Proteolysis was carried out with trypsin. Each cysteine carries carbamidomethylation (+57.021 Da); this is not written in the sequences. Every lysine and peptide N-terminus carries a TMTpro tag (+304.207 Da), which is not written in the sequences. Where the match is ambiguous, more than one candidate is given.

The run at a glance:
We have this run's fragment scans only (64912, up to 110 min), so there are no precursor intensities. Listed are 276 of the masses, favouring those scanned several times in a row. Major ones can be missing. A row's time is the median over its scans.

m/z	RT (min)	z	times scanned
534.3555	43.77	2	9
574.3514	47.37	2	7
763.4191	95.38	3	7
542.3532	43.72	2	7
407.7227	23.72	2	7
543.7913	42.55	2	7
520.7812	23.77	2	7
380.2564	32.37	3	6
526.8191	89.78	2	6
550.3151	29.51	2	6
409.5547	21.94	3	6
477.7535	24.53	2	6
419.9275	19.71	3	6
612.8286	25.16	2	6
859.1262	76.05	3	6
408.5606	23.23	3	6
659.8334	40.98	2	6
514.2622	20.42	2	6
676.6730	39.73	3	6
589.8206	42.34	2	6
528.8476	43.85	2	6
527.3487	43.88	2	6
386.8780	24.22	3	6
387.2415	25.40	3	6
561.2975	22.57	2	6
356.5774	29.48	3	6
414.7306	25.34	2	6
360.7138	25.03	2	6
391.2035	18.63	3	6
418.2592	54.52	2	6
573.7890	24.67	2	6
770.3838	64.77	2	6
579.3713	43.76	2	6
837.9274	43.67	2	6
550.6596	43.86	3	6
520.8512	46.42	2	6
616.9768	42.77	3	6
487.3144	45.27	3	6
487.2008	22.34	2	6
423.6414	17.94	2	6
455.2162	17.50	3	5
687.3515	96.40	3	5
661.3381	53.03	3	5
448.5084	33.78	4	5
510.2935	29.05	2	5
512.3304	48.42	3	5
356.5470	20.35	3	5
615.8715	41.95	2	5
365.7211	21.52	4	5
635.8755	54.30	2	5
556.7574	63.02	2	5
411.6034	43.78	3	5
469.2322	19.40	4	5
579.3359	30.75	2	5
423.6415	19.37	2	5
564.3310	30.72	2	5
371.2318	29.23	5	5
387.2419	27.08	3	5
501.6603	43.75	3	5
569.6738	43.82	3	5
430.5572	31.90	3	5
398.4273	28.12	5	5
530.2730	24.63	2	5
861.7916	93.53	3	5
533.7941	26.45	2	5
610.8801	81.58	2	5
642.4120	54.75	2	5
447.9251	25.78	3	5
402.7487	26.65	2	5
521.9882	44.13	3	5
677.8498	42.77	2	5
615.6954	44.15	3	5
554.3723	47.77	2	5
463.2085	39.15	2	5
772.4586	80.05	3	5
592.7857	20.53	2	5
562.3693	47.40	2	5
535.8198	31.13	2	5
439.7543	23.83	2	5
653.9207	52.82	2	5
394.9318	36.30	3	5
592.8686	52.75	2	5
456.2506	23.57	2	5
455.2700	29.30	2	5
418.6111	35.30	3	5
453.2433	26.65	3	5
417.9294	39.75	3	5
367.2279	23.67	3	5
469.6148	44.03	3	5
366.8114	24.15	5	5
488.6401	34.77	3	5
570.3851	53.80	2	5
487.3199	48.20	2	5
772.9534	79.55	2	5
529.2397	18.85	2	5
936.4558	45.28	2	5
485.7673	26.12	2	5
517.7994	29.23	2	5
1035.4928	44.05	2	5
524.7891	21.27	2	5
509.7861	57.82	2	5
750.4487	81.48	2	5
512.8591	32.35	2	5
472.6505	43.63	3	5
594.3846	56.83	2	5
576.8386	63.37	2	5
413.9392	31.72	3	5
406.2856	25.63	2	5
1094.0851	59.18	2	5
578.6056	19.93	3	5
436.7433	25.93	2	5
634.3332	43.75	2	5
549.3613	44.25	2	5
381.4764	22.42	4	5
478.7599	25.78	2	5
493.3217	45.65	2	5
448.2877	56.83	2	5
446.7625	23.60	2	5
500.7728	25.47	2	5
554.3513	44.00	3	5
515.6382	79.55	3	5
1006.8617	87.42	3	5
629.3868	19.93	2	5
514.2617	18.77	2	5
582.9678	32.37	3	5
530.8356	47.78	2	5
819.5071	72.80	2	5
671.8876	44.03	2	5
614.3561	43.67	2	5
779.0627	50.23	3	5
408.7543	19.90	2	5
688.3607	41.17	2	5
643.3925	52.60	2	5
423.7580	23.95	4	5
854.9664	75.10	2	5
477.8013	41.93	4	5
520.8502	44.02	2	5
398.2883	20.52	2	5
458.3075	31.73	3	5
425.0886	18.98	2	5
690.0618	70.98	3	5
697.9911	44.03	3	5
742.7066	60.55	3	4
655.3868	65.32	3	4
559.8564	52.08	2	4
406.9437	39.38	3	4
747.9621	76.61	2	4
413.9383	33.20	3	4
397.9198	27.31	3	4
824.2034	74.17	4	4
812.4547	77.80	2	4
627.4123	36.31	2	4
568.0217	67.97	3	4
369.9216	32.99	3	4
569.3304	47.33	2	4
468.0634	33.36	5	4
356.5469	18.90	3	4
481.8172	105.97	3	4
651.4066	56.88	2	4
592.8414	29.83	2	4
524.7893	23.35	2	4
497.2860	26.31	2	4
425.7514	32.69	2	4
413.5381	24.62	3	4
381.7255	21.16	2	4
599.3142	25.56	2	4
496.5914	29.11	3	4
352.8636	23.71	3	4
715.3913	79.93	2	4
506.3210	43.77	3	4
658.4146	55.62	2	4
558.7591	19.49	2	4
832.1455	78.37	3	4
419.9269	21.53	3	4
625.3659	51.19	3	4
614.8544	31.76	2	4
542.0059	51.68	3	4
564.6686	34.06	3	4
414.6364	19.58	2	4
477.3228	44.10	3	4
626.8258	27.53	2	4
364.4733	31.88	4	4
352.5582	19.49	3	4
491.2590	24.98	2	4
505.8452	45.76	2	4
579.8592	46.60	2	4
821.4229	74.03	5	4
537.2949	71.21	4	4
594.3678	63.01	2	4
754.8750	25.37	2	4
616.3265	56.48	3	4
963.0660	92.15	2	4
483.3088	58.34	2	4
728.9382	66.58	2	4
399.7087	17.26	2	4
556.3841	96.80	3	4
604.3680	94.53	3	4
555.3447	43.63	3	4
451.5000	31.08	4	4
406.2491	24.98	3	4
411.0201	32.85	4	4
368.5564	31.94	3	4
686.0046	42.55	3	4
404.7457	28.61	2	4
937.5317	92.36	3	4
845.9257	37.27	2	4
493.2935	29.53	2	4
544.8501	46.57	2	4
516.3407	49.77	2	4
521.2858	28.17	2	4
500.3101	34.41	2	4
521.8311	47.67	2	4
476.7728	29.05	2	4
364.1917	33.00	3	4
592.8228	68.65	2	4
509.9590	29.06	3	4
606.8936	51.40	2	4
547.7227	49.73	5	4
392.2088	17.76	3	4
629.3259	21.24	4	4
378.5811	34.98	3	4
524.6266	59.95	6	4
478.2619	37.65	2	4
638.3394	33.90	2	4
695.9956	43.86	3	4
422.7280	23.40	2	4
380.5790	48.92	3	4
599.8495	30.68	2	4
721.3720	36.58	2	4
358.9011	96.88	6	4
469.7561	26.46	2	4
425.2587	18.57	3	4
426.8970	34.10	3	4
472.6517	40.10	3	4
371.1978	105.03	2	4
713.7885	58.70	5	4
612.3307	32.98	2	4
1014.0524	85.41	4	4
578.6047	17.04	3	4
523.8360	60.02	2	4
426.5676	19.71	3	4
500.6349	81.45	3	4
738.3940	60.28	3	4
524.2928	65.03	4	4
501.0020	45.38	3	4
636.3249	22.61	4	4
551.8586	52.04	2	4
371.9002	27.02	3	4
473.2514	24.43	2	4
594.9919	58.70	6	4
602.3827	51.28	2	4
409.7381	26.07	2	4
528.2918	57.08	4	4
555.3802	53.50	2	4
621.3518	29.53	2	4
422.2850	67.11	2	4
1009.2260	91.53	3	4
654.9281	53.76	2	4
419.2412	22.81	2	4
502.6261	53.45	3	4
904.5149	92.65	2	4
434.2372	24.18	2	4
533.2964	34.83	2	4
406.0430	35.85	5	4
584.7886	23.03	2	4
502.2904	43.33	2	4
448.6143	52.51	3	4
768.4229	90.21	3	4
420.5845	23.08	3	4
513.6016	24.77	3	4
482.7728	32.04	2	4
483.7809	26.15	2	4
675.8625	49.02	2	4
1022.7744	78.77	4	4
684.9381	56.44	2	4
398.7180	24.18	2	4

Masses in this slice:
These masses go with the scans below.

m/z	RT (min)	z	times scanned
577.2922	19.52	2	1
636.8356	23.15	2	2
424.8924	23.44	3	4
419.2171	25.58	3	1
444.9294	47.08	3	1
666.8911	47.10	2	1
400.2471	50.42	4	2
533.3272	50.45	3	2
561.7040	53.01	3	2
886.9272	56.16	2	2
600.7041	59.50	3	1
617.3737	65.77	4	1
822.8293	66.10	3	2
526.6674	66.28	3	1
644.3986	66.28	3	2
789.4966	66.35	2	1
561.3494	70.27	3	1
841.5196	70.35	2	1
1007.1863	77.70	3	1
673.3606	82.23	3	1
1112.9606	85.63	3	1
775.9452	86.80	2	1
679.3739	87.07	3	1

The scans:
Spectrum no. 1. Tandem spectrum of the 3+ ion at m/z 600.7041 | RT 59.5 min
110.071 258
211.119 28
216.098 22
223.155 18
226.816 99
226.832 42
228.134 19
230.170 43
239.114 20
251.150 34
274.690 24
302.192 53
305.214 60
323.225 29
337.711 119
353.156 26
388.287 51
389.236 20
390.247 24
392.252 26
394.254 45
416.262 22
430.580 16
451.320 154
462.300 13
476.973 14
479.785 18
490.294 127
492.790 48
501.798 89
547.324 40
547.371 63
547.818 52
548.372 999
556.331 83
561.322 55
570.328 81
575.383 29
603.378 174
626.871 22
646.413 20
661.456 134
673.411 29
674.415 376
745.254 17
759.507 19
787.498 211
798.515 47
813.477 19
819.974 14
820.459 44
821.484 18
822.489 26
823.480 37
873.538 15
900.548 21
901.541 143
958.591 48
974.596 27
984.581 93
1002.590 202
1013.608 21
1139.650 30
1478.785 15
Peak annotations: 451.32 is y1; 548.37 is y2; 274.69 is y2²⁺; 661.46 is y3; 798.52 is y4; 1013.61 is y6; 490.29 is b2; 603.38 is b3; 674.42 is b4; 787.50 is b5; 901.54 is b6; 1002.59 is b7; 1139.65 is b8; 570.33 is b8²⁺; 626.87 is b9²⁺; 984.58 is b7-H2O; 561.32 is b8-H2O²⁺; 462.30 is a2; 575.38 is a3; 759.51 is a5; 974.60 is a7; 900.55 is p²⁺; 211.12 is internal TH-CO; 216.10 is internal NT; 223.16 is internal HL-CO; 228.13 is internal IN; 239.11 is internal TH; 251.15 is internal HL; 353.16 is internal NTH; 110.07 is Imm-H; 305.21 is intact tag
Leading candidate: GQIAINTHLPK
Certainty: confident, 99%

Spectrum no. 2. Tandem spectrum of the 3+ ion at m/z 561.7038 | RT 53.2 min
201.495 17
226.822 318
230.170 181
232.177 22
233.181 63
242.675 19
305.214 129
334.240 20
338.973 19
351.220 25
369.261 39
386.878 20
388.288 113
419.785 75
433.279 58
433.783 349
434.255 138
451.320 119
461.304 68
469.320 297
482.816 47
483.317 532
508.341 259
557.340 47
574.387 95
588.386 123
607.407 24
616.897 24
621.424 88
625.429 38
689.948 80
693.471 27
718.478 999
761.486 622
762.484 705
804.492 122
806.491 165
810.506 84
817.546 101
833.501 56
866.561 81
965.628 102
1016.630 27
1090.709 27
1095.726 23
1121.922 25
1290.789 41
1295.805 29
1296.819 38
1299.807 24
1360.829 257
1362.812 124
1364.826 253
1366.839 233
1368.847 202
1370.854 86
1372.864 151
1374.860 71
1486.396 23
Peak annotations: 451.32 is y1; 508.34 is y2; 621.42 is y3; 718.48 is y4; 817.55 is y5; 625.43 is y6²⁺; 434.26 is b1; 866.56 is b2; 433.78 is b2²⁺; 965.63 is b3; 483.32 is b3²⁺; 588.39 is b5²⁺; 616.90 is b6²⁺; 305.21 is intact tag
Leading candidate: EKVPLGK
Certainty: confident, 99%

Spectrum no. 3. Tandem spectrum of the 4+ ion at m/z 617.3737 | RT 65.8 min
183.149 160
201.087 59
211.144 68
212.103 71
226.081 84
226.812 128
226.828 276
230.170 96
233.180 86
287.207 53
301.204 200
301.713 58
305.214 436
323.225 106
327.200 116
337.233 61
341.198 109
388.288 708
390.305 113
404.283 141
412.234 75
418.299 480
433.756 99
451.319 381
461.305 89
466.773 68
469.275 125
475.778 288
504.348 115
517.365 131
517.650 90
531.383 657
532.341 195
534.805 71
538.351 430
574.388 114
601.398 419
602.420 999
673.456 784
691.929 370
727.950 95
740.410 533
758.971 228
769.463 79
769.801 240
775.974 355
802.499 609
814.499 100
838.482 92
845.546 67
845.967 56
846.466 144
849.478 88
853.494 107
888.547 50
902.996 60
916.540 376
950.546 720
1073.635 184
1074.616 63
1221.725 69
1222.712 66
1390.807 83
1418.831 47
Peak annotations: 451.32 is y1; 538.35 is y2; 740.41 is y4; 853.49 is y5; 950.55 is y6; 475.78 is y6²⁺; 691.93 is y7²⁺; 775.97 is y9²⁺; 517.65 is y9³⁺; 418.30 is b1; 531.38 is b2; 602.42 is b3; 673.46 is b4; 802.50 is b5; 916.54 is b6; 758.97 is b9²⁺; 466.77 is y6-H2O²⁺; 390.31 is a1; 888.55 is a6; 183.15 is internal PL-CO; 201.09 is internal AE; 211.14 is internal PL; 212.10 is internal NP; 504.35 is internal AK; 601.40 is internal PAK; 305.21 is intact tag
Leading candidate: LIAAENPAKPLSDSK
Certainty: confident, 99%

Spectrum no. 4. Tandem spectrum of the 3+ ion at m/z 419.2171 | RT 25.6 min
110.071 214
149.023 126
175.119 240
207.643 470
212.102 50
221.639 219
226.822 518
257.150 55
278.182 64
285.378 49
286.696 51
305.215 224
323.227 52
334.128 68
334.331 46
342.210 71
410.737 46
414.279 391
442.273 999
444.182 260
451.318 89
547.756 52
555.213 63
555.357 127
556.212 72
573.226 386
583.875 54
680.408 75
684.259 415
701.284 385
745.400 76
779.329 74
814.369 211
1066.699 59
Peak annotations: 175.12 is y1; 444.18 is y4; 573.23 is y5; 701.28 is y6; 814.37 is y7; 442.27 is b1; 221.64 is b1²⁺; 555.36 is b2; 278.18 is b2²⁺; 342.21 is b3²⁺; 555.21 is y5-H2O; 684.26 is y6-NH3; 414.28 is a1; 110.07 is Imm-H; 305.22 is intact tag
Leading candidate: HLQEN(-nh3)GDR
Certainty: likely, 70%

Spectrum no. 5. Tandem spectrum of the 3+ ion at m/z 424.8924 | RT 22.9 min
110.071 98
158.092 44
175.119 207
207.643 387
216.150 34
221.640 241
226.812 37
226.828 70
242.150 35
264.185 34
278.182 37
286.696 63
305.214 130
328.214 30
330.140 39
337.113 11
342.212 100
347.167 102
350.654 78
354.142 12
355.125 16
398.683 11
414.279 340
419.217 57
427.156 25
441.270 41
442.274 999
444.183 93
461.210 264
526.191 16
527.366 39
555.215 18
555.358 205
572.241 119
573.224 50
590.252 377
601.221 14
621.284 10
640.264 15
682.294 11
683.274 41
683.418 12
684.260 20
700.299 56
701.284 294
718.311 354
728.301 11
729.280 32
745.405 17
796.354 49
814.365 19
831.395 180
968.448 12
Peak annotations: 175.12 is y1; 347.17 is y3; 461.21 is y4; 590.25 is y5; 718.31 is y6; 831.40 is y7; 442.27 is b1; 221.64 is b1²⁺; 555.36 is b2; 278.18 is b2²⁺; 683.42 is b3; 342.21 is b3²⁺; 158.09 is y1-NH3; 330.14 is y3-NH3; 444.18 is y4-NH3; 572.24 is y5-H2O; 573.22 is y5-NH3; 700.30 is y6-H2O; 701.28 is y6-NH3; 350.65 is y6-H2O²⁺; 814.37 is y7-NH3; 414.28 is a1; 527.37 is a2; 419.22 is p-NH3³⁺; 242.15 is internal LQ; 110.07 is Imm-H; 305.21 is intact tag
Leading candidate: HLQENGDR
Certainty: confident, 99%

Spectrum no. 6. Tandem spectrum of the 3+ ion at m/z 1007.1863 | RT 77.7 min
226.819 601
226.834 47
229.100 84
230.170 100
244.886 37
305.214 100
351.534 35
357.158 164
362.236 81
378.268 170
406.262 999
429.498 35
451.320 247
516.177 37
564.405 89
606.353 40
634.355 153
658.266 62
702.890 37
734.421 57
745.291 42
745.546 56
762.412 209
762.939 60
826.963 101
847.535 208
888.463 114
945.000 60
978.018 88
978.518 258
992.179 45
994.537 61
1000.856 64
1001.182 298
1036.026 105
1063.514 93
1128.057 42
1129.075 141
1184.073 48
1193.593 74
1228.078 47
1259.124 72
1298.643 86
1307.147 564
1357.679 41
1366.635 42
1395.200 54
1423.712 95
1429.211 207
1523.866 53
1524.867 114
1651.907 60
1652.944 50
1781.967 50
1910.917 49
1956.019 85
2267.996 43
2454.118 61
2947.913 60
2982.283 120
Peak annotations: 451.32 is y1; 564.41 is y2; 847.54 is y4; 1523.87 is y11; 826.96 is y12²⁺; 1781.97 is y13; 1956.02 is y15; 978.52 is y15²⁺; 1036.03 is y16²⁺; 1129.08 is y17²⁺; 1307.15 is y20²⁺; 406.26 is b1; 634.36 is b3; 762.41 is b4; 1063.51 is b6; 1366.64 is b9; 1228.08 is b19²⁺; 1184.07 is y18-H2O²⁺; 1298.64 is y20-NH3²⁺; 378.27 is a1; 606.35 is a3; 734.42 is a4; 1000.86 is p-H2O³⁺; 1001.18 is p-NH3³⁺; 229.10 is internal PM; 357.16 is internal PMQ; 658.27 is internal PMQWD; 305.21 is intact tag; 1524.87 is y11 iso1
Leading candidate: TPMQWDSSEQ(deam)GGFTTGRPWLK selected as M+1
Certainty: possible, 55%
Runners-up: TPMQWDSSEQGGFTTGRPWLK selected as M+2 (unlikely, 35%)
The 1 Da shift has two readings: isotope or deamidation.

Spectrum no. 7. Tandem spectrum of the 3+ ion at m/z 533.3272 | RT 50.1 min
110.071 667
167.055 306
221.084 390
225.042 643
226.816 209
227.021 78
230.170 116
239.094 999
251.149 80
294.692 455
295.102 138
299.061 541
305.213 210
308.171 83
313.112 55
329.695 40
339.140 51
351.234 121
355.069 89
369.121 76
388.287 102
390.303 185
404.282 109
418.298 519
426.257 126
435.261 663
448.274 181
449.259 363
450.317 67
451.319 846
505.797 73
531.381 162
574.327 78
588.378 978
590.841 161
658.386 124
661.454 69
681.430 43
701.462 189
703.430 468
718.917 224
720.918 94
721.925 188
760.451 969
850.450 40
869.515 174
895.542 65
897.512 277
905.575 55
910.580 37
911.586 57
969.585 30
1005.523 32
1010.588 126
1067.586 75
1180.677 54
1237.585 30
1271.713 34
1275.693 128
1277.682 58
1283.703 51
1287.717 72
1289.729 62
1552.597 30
Peak annotations: 451.32 is y1; 588.38 is y2; 294.69 is y2²⁺; 701.46 is y3; 351.23 is y3²⁺; 895.54 is y5; 448.27 is y5²⁺; 1067.59 is y7; 1180.68 is y8; 590.84 is y8²⁺; 418.30 is b1; 531.38 is b2; 703.43 is b4; 760.45 is b5; 897.51 is b6; 449.26 is b6²⁺; 1010.59 is b7; 505.80 is b7²⁺; 574.33 is b8²⁺; 390.30 is a1; 869.52 is a6; 251.15 is internal HL; 308.17 is internal GHL; 110.07 is Imm-H; 305.21 is intact tag
Leading candidate: IIGN(deam)GHLHK
Certainty: confident, 98%

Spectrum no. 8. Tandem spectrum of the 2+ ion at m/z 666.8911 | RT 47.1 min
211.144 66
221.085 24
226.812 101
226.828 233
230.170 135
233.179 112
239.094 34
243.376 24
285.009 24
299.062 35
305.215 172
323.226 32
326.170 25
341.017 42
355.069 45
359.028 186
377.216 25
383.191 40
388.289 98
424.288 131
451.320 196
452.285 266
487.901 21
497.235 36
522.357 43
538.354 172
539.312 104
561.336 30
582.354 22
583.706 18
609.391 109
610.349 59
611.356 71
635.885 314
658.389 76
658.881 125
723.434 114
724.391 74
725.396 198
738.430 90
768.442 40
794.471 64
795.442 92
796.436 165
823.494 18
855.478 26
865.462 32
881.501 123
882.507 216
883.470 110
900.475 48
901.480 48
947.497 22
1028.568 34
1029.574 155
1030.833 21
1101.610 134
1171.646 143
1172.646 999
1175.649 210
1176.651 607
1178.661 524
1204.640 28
Peak annotations: 451.32 is y1; 538.35 is y2; 609.39 is y3; 723.43 is y4; 794.47 is y5; 881.50 is y6; 452.29 is b1; 539.31 is b2; 610.35 is b3; 724.39 is b4; 795.44 is b5; 424.29 is a1; 582.35 is a3; 658.39 is p-NH3²⁺; 305.22 is intact tag
Leading candidate: FSANASK
Certainty: confident, 99%

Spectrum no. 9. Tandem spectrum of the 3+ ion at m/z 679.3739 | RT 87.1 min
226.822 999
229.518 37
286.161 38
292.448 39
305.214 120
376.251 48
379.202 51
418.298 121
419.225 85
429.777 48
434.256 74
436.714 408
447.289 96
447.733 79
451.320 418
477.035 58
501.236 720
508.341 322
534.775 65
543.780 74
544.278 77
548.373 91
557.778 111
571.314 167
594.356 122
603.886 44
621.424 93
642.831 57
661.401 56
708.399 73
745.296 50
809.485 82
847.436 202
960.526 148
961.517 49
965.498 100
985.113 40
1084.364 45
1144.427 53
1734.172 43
Peak annotations: 451.32 is y1; 508.34 is y2; 621.42 is y3; 809.49 is y5; 434.26 is b1; 571.31 is b2; 286.16 is b2²⁺; 379.20 is b3²⁺; 436.71 is b4²⁺; 501.24 is b5²⁺; 557.78 is b6²⁺; 642.83 is b8²⁺; 305.21 is intact tag
Leading candidate: EHWDEILGMLGK
Certainty: confident, 99%

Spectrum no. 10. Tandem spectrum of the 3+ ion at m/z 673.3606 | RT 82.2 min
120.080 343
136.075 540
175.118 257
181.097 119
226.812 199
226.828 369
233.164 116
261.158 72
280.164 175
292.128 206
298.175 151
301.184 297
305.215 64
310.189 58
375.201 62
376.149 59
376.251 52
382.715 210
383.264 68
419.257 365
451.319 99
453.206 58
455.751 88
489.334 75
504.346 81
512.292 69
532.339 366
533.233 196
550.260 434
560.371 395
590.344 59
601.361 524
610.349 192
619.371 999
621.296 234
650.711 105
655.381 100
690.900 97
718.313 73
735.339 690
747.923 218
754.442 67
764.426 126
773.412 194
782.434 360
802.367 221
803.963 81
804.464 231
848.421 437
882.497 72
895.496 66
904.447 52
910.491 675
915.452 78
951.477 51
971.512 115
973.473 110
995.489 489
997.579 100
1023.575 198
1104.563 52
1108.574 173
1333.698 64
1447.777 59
Peak annotations: 175.12 is y1; 453.21 is y3; 550.26 is y4; 621.30 is y5; 735.34 is y6; 848.42 is y7; 995.49 is y8; 1108.57 is y9; 419.26 is b1; 532.34 is b2; 619.37 is b3; 782.43 is b4; 910.49 is b5; 1023.58 is b6; 533.23 is y4-NH3; 718.31 is y6-NH3; 601.36 is b3-H2O; 764.43 is b4-H2O; 504.35 is a2; 754.44 is a4; 882.50 is a5; 233.16 is internal LF-CO; 261.16 is internal LF; 292.13 is internal YQ; 375.20 is internal FIN; 376.15 is internal PYD; 120.08 is Imm-F; 136.08 is Imm-Y; 305.22 is intact tag
Leading candidate: NISYQLFINAPYDR
Certainty: confident, 99%
Further peaks fit a co-eluting peptide: TGFYMSLIGTPDEQR (3+, m/z 673.68): 610.35 is b3; 773.41 is b4; 802.37 is y7; 904.45 is b5; 915.45 is y8; 1104.56 is b7

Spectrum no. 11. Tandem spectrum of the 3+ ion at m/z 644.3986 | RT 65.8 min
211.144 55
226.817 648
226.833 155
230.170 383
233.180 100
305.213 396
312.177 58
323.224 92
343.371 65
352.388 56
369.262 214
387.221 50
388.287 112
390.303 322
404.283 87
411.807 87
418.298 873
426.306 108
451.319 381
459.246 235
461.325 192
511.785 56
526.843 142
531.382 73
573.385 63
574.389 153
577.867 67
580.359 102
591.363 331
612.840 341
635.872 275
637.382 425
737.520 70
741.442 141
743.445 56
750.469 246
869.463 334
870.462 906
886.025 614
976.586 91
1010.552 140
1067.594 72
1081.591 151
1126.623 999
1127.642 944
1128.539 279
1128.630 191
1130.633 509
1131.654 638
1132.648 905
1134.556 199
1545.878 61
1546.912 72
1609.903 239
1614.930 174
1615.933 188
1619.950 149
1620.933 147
Peak annotations: 451.32 is y1; 580.36 is y2; 637.38 is y3; 750.47 is y4; 1010.55 is y6; 1081.59 is y7; 737.52 is b1; 369.26 is b1²⁺; 461.33 is b3²⁺; 526.84 is b4²⁺; 591.36 is b5²⁺; 305.21 is intact tag
Leading candidate: KLAMELGEK
Certainty: confident, 99%

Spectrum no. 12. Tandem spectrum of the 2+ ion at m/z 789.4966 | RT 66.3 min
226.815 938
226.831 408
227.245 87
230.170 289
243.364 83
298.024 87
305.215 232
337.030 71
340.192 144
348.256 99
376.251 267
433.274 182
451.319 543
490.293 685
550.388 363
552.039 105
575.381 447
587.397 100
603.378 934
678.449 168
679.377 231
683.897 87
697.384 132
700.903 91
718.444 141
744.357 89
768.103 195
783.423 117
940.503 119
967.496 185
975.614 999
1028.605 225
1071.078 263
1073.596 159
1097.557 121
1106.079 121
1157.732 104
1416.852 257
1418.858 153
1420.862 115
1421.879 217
Peak annotations: 451.32 is y1; 550.39 is y2; 678.45 is y3; 975.61 is y6; 376.25 is b1; 490.29 is b2; 603.38 is b3; 1028.61 is b7; 348.26 is a1; 575.38 is a3; 305.22 is intact tag
Leading candidate: ANIPSLQVK
Certainty: confident, 98%

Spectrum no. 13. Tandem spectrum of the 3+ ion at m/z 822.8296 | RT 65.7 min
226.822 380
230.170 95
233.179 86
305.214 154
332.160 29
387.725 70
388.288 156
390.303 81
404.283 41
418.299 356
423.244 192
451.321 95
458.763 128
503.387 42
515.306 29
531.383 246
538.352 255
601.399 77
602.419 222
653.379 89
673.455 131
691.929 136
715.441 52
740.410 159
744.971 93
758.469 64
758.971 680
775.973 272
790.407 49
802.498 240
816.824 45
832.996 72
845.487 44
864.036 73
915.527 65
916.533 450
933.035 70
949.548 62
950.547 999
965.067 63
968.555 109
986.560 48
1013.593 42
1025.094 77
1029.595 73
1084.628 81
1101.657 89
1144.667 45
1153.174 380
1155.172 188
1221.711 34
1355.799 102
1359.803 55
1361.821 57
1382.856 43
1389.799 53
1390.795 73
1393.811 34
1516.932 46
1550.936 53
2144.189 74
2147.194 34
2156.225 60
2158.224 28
The same neutral mass as scan 3, in a different charge state and at about the same time. The peaks in common include scan 3's b6, b9²⁺, y1, y2, y4, y6, y7²⁺ and y9²⁺.
Peak annotations: 451.32 is y1; 538.35 is y2; 653.38 is y3; 740.41 is y4; 950.55 is y6; 1382.86 is y7; 691.93 is y7²⁺; 1550.94 is y9; 775.97 is y9²⁺; 833.00 is y10²⁺; 933.04 is y12²⁺; 968.56 is y13²⁺; 1025.09 is y14²⁺; 418.30 is b1; 531.38 is b2; 602.42 is b3; 673.46 is b4; 802.50 is b5; 916.53 is b6; 1013.59 is b7; 1084.63 is b8; 1516.93 is b9; 758.97 is b9²⁺; 864.04 is b11²⁺; 965.07 is b13²⁺; 390.30 is a1; 503.39 is a2; 816.82 is p-H2O³⁺; 601.40 is internal PAK; 715.44 is internal NPAK; 305.21 is intact tag
Leading candidate: LIAAENPAKPLSDSK
Certainty: confident, 99%

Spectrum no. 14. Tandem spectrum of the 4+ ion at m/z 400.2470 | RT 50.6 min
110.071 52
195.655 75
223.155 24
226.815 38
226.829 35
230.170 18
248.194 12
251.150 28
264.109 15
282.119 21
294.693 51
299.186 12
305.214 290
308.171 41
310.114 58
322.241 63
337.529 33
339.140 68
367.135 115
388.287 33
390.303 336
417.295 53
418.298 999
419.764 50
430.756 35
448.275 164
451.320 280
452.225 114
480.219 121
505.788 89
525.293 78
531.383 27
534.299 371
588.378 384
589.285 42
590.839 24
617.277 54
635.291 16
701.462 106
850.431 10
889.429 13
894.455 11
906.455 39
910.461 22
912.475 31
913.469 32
The same neutral mass as scan 7, at another charge. The peaks in common include that scan's b1, b2, y1, y2, y2²⁺, y3, y5²⁺ and y8²⁺.
Peak annotations: 451.32 is y1; 588.38 is y2; 294.69 is y2²⁺; 701.46 is y3; 419.76 is y4²⁺; 448.28 is y5²⁺; 299.19 is y5³⁺; 505.79 is y6²⁺; 337.53 is y6³⁺; 534.30 is y7²⁺; 590.84 is y8²⁺; 418.30 is b1; 531.38 is b2; 390.30 is a1; 223.16 is internal HL-CO; 251.15 is internal HL; 308.17 is internal GHL; 310.11 is internal N(deam)GH; 367.14 is internal GN(deam)GH; 110.07 is Imm-H; 305.21 is intact tag
Leading candidate: IIGN(deam)GHLHK
Certainty: confident, 99%

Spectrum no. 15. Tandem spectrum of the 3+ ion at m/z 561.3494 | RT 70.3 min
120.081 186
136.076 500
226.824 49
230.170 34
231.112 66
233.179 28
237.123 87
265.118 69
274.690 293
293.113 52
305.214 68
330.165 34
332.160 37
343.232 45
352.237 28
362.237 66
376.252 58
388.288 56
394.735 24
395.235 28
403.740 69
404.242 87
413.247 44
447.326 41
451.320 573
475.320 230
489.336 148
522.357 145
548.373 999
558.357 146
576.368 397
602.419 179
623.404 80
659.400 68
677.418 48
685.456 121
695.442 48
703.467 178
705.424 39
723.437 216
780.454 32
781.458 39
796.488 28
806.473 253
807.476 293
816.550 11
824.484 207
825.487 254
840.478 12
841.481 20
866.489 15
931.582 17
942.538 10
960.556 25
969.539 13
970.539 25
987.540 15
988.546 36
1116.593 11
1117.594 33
Peak annotations: 451.32 is y1; 522.36 is y2; 623.40 is y3; 866.49 is y6; 376.25 is b1; 489.34 is b2; 602.42 is b3; 703.47 is b4; 816.55 is b5; 931.58 is b6; 677.42 is y4-NH3; 685.46 is b4-H2O; 330.17 is internal TID; 305.21 is intact tag
Leading candidate: ALITIDGATAK
Certainty: confident, 99%

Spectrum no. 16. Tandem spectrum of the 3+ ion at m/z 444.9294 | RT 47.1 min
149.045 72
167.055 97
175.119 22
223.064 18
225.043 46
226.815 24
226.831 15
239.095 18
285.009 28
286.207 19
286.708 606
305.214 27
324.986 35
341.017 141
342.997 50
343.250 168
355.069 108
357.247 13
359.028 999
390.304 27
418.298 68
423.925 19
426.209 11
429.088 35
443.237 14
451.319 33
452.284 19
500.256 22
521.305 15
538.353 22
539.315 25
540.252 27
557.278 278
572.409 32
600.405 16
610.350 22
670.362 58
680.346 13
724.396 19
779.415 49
Same neutral mass as scan 8, at another charge and at about the same time. The peaks in common include that scan's b1, b2, b3, b4, y1 and y2.
Peak annotations: 451.32 is y1; 538.35 is y2; 452.28 is b1; 539.32 is b2; 610.35 is b3; 724.40 is b4; 521.31 is b2-H2O; 305.21 is intact tag
Leading candidate: FSANASK
Certainty: probable, 90%

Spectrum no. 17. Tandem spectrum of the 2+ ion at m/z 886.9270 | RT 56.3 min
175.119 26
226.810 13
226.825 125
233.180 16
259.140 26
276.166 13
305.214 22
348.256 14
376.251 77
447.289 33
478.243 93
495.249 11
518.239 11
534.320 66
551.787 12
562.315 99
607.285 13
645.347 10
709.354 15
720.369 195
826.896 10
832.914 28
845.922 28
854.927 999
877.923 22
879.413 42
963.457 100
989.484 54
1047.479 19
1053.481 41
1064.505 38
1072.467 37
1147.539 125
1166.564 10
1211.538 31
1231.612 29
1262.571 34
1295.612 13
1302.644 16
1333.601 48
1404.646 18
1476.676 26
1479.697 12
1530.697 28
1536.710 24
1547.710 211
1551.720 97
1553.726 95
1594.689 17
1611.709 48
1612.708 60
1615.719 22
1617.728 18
Peak annotations: 175.12 is y1; 276.17 is y2; 478.24 is y4; 607.29 is y5; 720.37 is y6; 963.46 is y9; 1064.51 is y10; 1211.54 is y11; 376.25 is b1; 447.29 is b2; 562.32 is b3; 709.35 is b4; 1053.48 is b8; 1166.56 is b9; 1295.61 is b10; 259.14 is y2-NH3; 1047.48 is y10-NH3; 1147.54 is y11-CH4SO; 1262.57 is y12-CH4SO; 1333.60 is y13-CH4SO; 645.35 is b4-CH4SO; 989.48 is b8-CH4SO; 1231.61 is b10-CH4SO; 1302.64 is b11-CH4SO; 348.26 is a1; 534.32 is a3; 854.93 is p-CH4SO²⁺; 877.92 is p-H2O²⁺; 305.21 is intact tag
Leading candidate: AADM(ox)TGADIEAMTR
Certainty: confident, 99%

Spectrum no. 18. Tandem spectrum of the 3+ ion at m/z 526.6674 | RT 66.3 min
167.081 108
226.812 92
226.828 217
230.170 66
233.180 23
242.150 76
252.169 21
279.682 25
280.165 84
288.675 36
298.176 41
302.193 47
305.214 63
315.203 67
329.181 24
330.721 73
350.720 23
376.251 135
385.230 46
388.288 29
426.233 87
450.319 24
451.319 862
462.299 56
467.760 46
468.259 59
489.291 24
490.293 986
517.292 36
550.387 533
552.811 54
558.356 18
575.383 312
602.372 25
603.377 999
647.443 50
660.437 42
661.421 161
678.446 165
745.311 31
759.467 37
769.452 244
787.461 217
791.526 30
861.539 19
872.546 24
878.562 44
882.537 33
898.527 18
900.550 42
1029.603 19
The same neutral mass as scan 12, in a different charge state and at about the same time. Recurring here: that scan's b1, b2, b3, y1, y2 and y3.
Peak annotations: 451.32 is y1; 550.39 is y2; 678.45 is y3; 791.53 is y4; 878.56 is y5; 376.25 is b1; 490.29 is b2; 603.38 is b3; 787.46 is b5; 900.55 is b6; 660.44 is y3-H2O; 661.42 is y3-NH3; 861.54 is y5-NH3; 769.45 is b5-H2O; 882.54 is b6-H2O; 462.30 is a2; 575.38 is a3; 759.47 is a5; 872.55 is a6; 242.15 is internal LQ; 280.17 is internal IPS-H2O; 298.18 is internal IPS; 329.18 is internal SLQ; 426.23 is internal PSLQ; 305.21 is intact tag
Leading candidate: ANIPSLQVK
Certainty: confident, 99%

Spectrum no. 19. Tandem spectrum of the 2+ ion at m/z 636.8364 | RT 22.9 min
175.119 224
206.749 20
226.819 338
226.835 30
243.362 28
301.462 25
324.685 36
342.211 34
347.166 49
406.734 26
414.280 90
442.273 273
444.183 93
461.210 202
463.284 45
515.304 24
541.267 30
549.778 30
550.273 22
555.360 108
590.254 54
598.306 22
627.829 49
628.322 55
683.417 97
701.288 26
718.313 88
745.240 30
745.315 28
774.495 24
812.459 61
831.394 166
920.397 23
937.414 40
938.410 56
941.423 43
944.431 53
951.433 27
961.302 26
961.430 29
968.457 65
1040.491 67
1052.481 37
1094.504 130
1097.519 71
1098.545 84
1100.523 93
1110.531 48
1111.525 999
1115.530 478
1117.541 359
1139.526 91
The same neutral mass as scan 5, in a different charge state and at about the same time. The peaks in common include scan 5's b2, b3, y1, y3, y4, y5, y6 and y7.
Peak annotations: 175.12 is y1; 347.17 is y3; 461.21 is y4; 590.25 is y5; 718.31 is y6; 831.39 is y7; 442.27 is b1; 555.36 is b2; 683.42 is b3; 812.46 is b4; 406.73 is b4²⁺; 1098.55 is b7; 549.78 is b7²⁺; 444.18 is y4-NH3; 701.29 is y6-NH3; 541.27 is b7-NH3²⁺; 414.28 is a1; 627.83 is p-H2O²⁺; 628.32 is p-NH3²⁺
Leading candidate: HLQENGDR
Certainty: confident, 99%

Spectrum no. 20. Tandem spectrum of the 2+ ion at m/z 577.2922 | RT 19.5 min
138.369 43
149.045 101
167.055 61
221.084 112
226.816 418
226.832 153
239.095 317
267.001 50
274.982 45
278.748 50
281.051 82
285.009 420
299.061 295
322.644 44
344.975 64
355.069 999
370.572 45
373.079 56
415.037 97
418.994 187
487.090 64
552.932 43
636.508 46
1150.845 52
Peak annotations: no assignments
Leading candidate: unidentified

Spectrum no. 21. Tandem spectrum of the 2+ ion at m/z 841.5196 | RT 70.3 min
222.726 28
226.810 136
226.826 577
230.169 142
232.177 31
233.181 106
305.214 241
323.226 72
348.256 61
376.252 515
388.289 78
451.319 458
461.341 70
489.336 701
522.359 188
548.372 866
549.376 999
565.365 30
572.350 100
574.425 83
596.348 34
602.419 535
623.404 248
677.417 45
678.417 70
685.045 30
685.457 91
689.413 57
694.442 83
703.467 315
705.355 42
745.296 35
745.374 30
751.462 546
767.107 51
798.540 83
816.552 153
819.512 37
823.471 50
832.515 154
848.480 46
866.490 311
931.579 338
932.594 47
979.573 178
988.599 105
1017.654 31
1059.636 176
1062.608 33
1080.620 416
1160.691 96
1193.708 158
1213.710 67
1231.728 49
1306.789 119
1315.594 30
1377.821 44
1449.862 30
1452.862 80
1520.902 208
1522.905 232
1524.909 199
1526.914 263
Same neutral mass as scan 15, in a different charge state and at about the same time. The peaks in common include scan 15's b3, b4, b5, b6, y1, y2, y3 and y6.
Peak annotations: 451.32 is y1; 522.36 is y2; 623.40 is y3; 694.44 is y4; 751.46 is y5; 866.49 is y6; 979.57 is y7; 1080.62 is y8; 1193.71 is y9; 1306.79 is y10; 376.25 is b1; 489.34 is b2; 602.42 is b3; 703.47 is b4; 816.55 is b5; 931.58 is b6; 988.60 is b7; 1059.64 is b8; 1160.69 is b9; 1231.73 is b10; 677.42 is y4-NH3; 848.48 is y6-H2O; 1062.61 is y8-H2O; 685.46 is b4-H2O; 798.54 is b5-H2O; 1213.71 is b10-H2O; 348.26 is a1; 461.34 is a2; 574.43 is a3; 832.52 is p-H2O²⁺; 305.21 is intact tag
Leading candidate: ALITIDGATAK
Certainty: confident, 99%

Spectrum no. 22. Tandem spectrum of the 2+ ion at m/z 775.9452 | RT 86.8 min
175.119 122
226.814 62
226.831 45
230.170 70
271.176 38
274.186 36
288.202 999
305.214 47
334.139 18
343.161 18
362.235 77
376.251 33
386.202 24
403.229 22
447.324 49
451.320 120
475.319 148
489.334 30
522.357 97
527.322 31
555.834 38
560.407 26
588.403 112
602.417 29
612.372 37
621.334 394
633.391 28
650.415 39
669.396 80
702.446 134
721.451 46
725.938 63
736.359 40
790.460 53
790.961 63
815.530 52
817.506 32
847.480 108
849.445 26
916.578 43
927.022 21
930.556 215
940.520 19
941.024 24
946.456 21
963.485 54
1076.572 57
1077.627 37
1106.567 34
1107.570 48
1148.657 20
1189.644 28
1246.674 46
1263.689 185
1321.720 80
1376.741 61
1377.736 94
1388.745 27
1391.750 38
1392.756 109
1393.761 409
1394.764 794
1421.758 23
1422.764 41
Peak annotations: 175.12 is y1; 288.20 is y2; 403.23 is y3; 621.33 is y5; 736.36 is y6; 849.45 is y7; 963.49 is y8; 1076.57 is y9; 1189.64 is y10; 362.24 is b1; 475.32 is b2; 588.40 is b3; 702.45 is b4; 815.53 is b5; 930.56 is b6; 1077.63 is b7; 1148.66 is b8; 1263.69 is b9; 271.18 is y2-NH3; 386.20 is y3-NH3; 946.46 is y8-NH3; 447.32 is a2; 560.41 is a3; 334.14 is internal DFA; 343.16 is internal NLD; 305.21 is intact tag
Leading candidate: GLINLDFADIR
Certainty: confident, 99%

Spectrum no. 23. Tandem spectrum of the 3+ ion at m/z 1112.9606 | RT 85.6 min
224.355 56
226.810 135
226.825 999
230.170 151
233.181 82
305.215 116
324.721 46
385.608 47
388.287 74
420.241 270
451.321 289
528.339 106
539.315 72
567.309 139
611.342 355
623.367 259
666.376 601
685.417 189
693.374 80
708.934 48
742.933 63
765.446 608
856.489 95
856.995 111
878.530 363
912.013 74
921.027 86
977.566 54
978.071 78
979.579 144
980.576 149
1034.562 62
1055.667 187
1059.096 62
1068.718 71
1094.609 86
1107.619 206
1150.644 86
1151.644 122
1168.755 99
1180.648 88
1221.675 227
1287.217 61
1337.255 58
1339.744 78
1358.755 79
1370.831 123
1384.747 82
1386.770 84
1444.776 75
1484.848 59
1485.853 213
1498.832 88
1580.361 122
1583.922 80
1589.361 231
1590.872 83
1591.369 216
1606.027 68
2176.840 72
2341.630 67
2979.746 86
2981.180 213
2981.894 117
Peak annotations: 451.32 is y1; 623.37 is y3; 1055.67 is y4; 528.34 is y4²⁺; 1168.76 is y5; 685.42 is y7²⁺; 1484.85 is y8; 742.93 is y8²⁺; 1583.92 is y9; 856.49 is y10²⁺; 420.24 is b1; 567.31 is b2; 666.38 is b3; 765.45 is b4; 878.53 is b5; 979.58 is b6; 1150.64 is b8; 1221.68 is b9; 1384.75 is b10; 912.01 is y11-NH3²⁺; 539.32 is a2; 305.22 is intact tag; 857.00 is y10²⁺ iso1; 980.58 is b6 iso1; 1151.64 is b8 iso1
Leading candidate: DFVVLTGNAYLQQVDSNIKGDK
Certainty: confident, 99%

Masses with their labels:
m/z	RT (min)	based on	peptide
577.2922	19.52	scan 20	unknown
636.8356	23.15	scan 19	HLQENGDR
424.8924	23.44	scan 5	HLQENGDR
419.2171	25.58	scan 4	HLQEN(-nh3)GDR (uncertain)
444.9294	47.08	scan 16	FSANASK
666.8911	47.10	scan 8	FSANASK
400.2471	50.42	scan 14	IIGN(deam)GHLHK
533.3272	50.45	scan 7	IIGN(deam)GHLHK
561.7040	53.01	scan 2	EKVPLGK
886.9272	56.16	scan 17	AADM(ox)TGADIEAMTR
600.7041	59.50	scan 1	GQIAINTHLPK
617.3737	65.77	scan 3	LIAAENPAKPLSDSK
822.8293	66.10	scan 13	LIAAENPAKPLSDSK
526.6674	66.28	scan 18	ANIPSLQVK
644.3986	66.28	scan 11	KLAMELGEK
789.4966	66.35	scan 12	ANIPSLQVK
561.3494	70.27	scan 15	ALITIDGATAK
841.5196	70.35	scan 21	ALITIDGATAK
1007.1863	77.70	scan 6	TPMQWDSSEQ(deam)GGFTTGRPWLK selected as M+1 (uncertain)
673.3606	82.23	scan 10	NISYQLFINAPYDR
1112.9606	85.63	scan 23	DFVVLTGNAYLQQVDSNIKGDK
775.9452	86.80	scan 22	GLINLDFADIR
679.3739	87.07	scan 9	EHWDEILGMLGK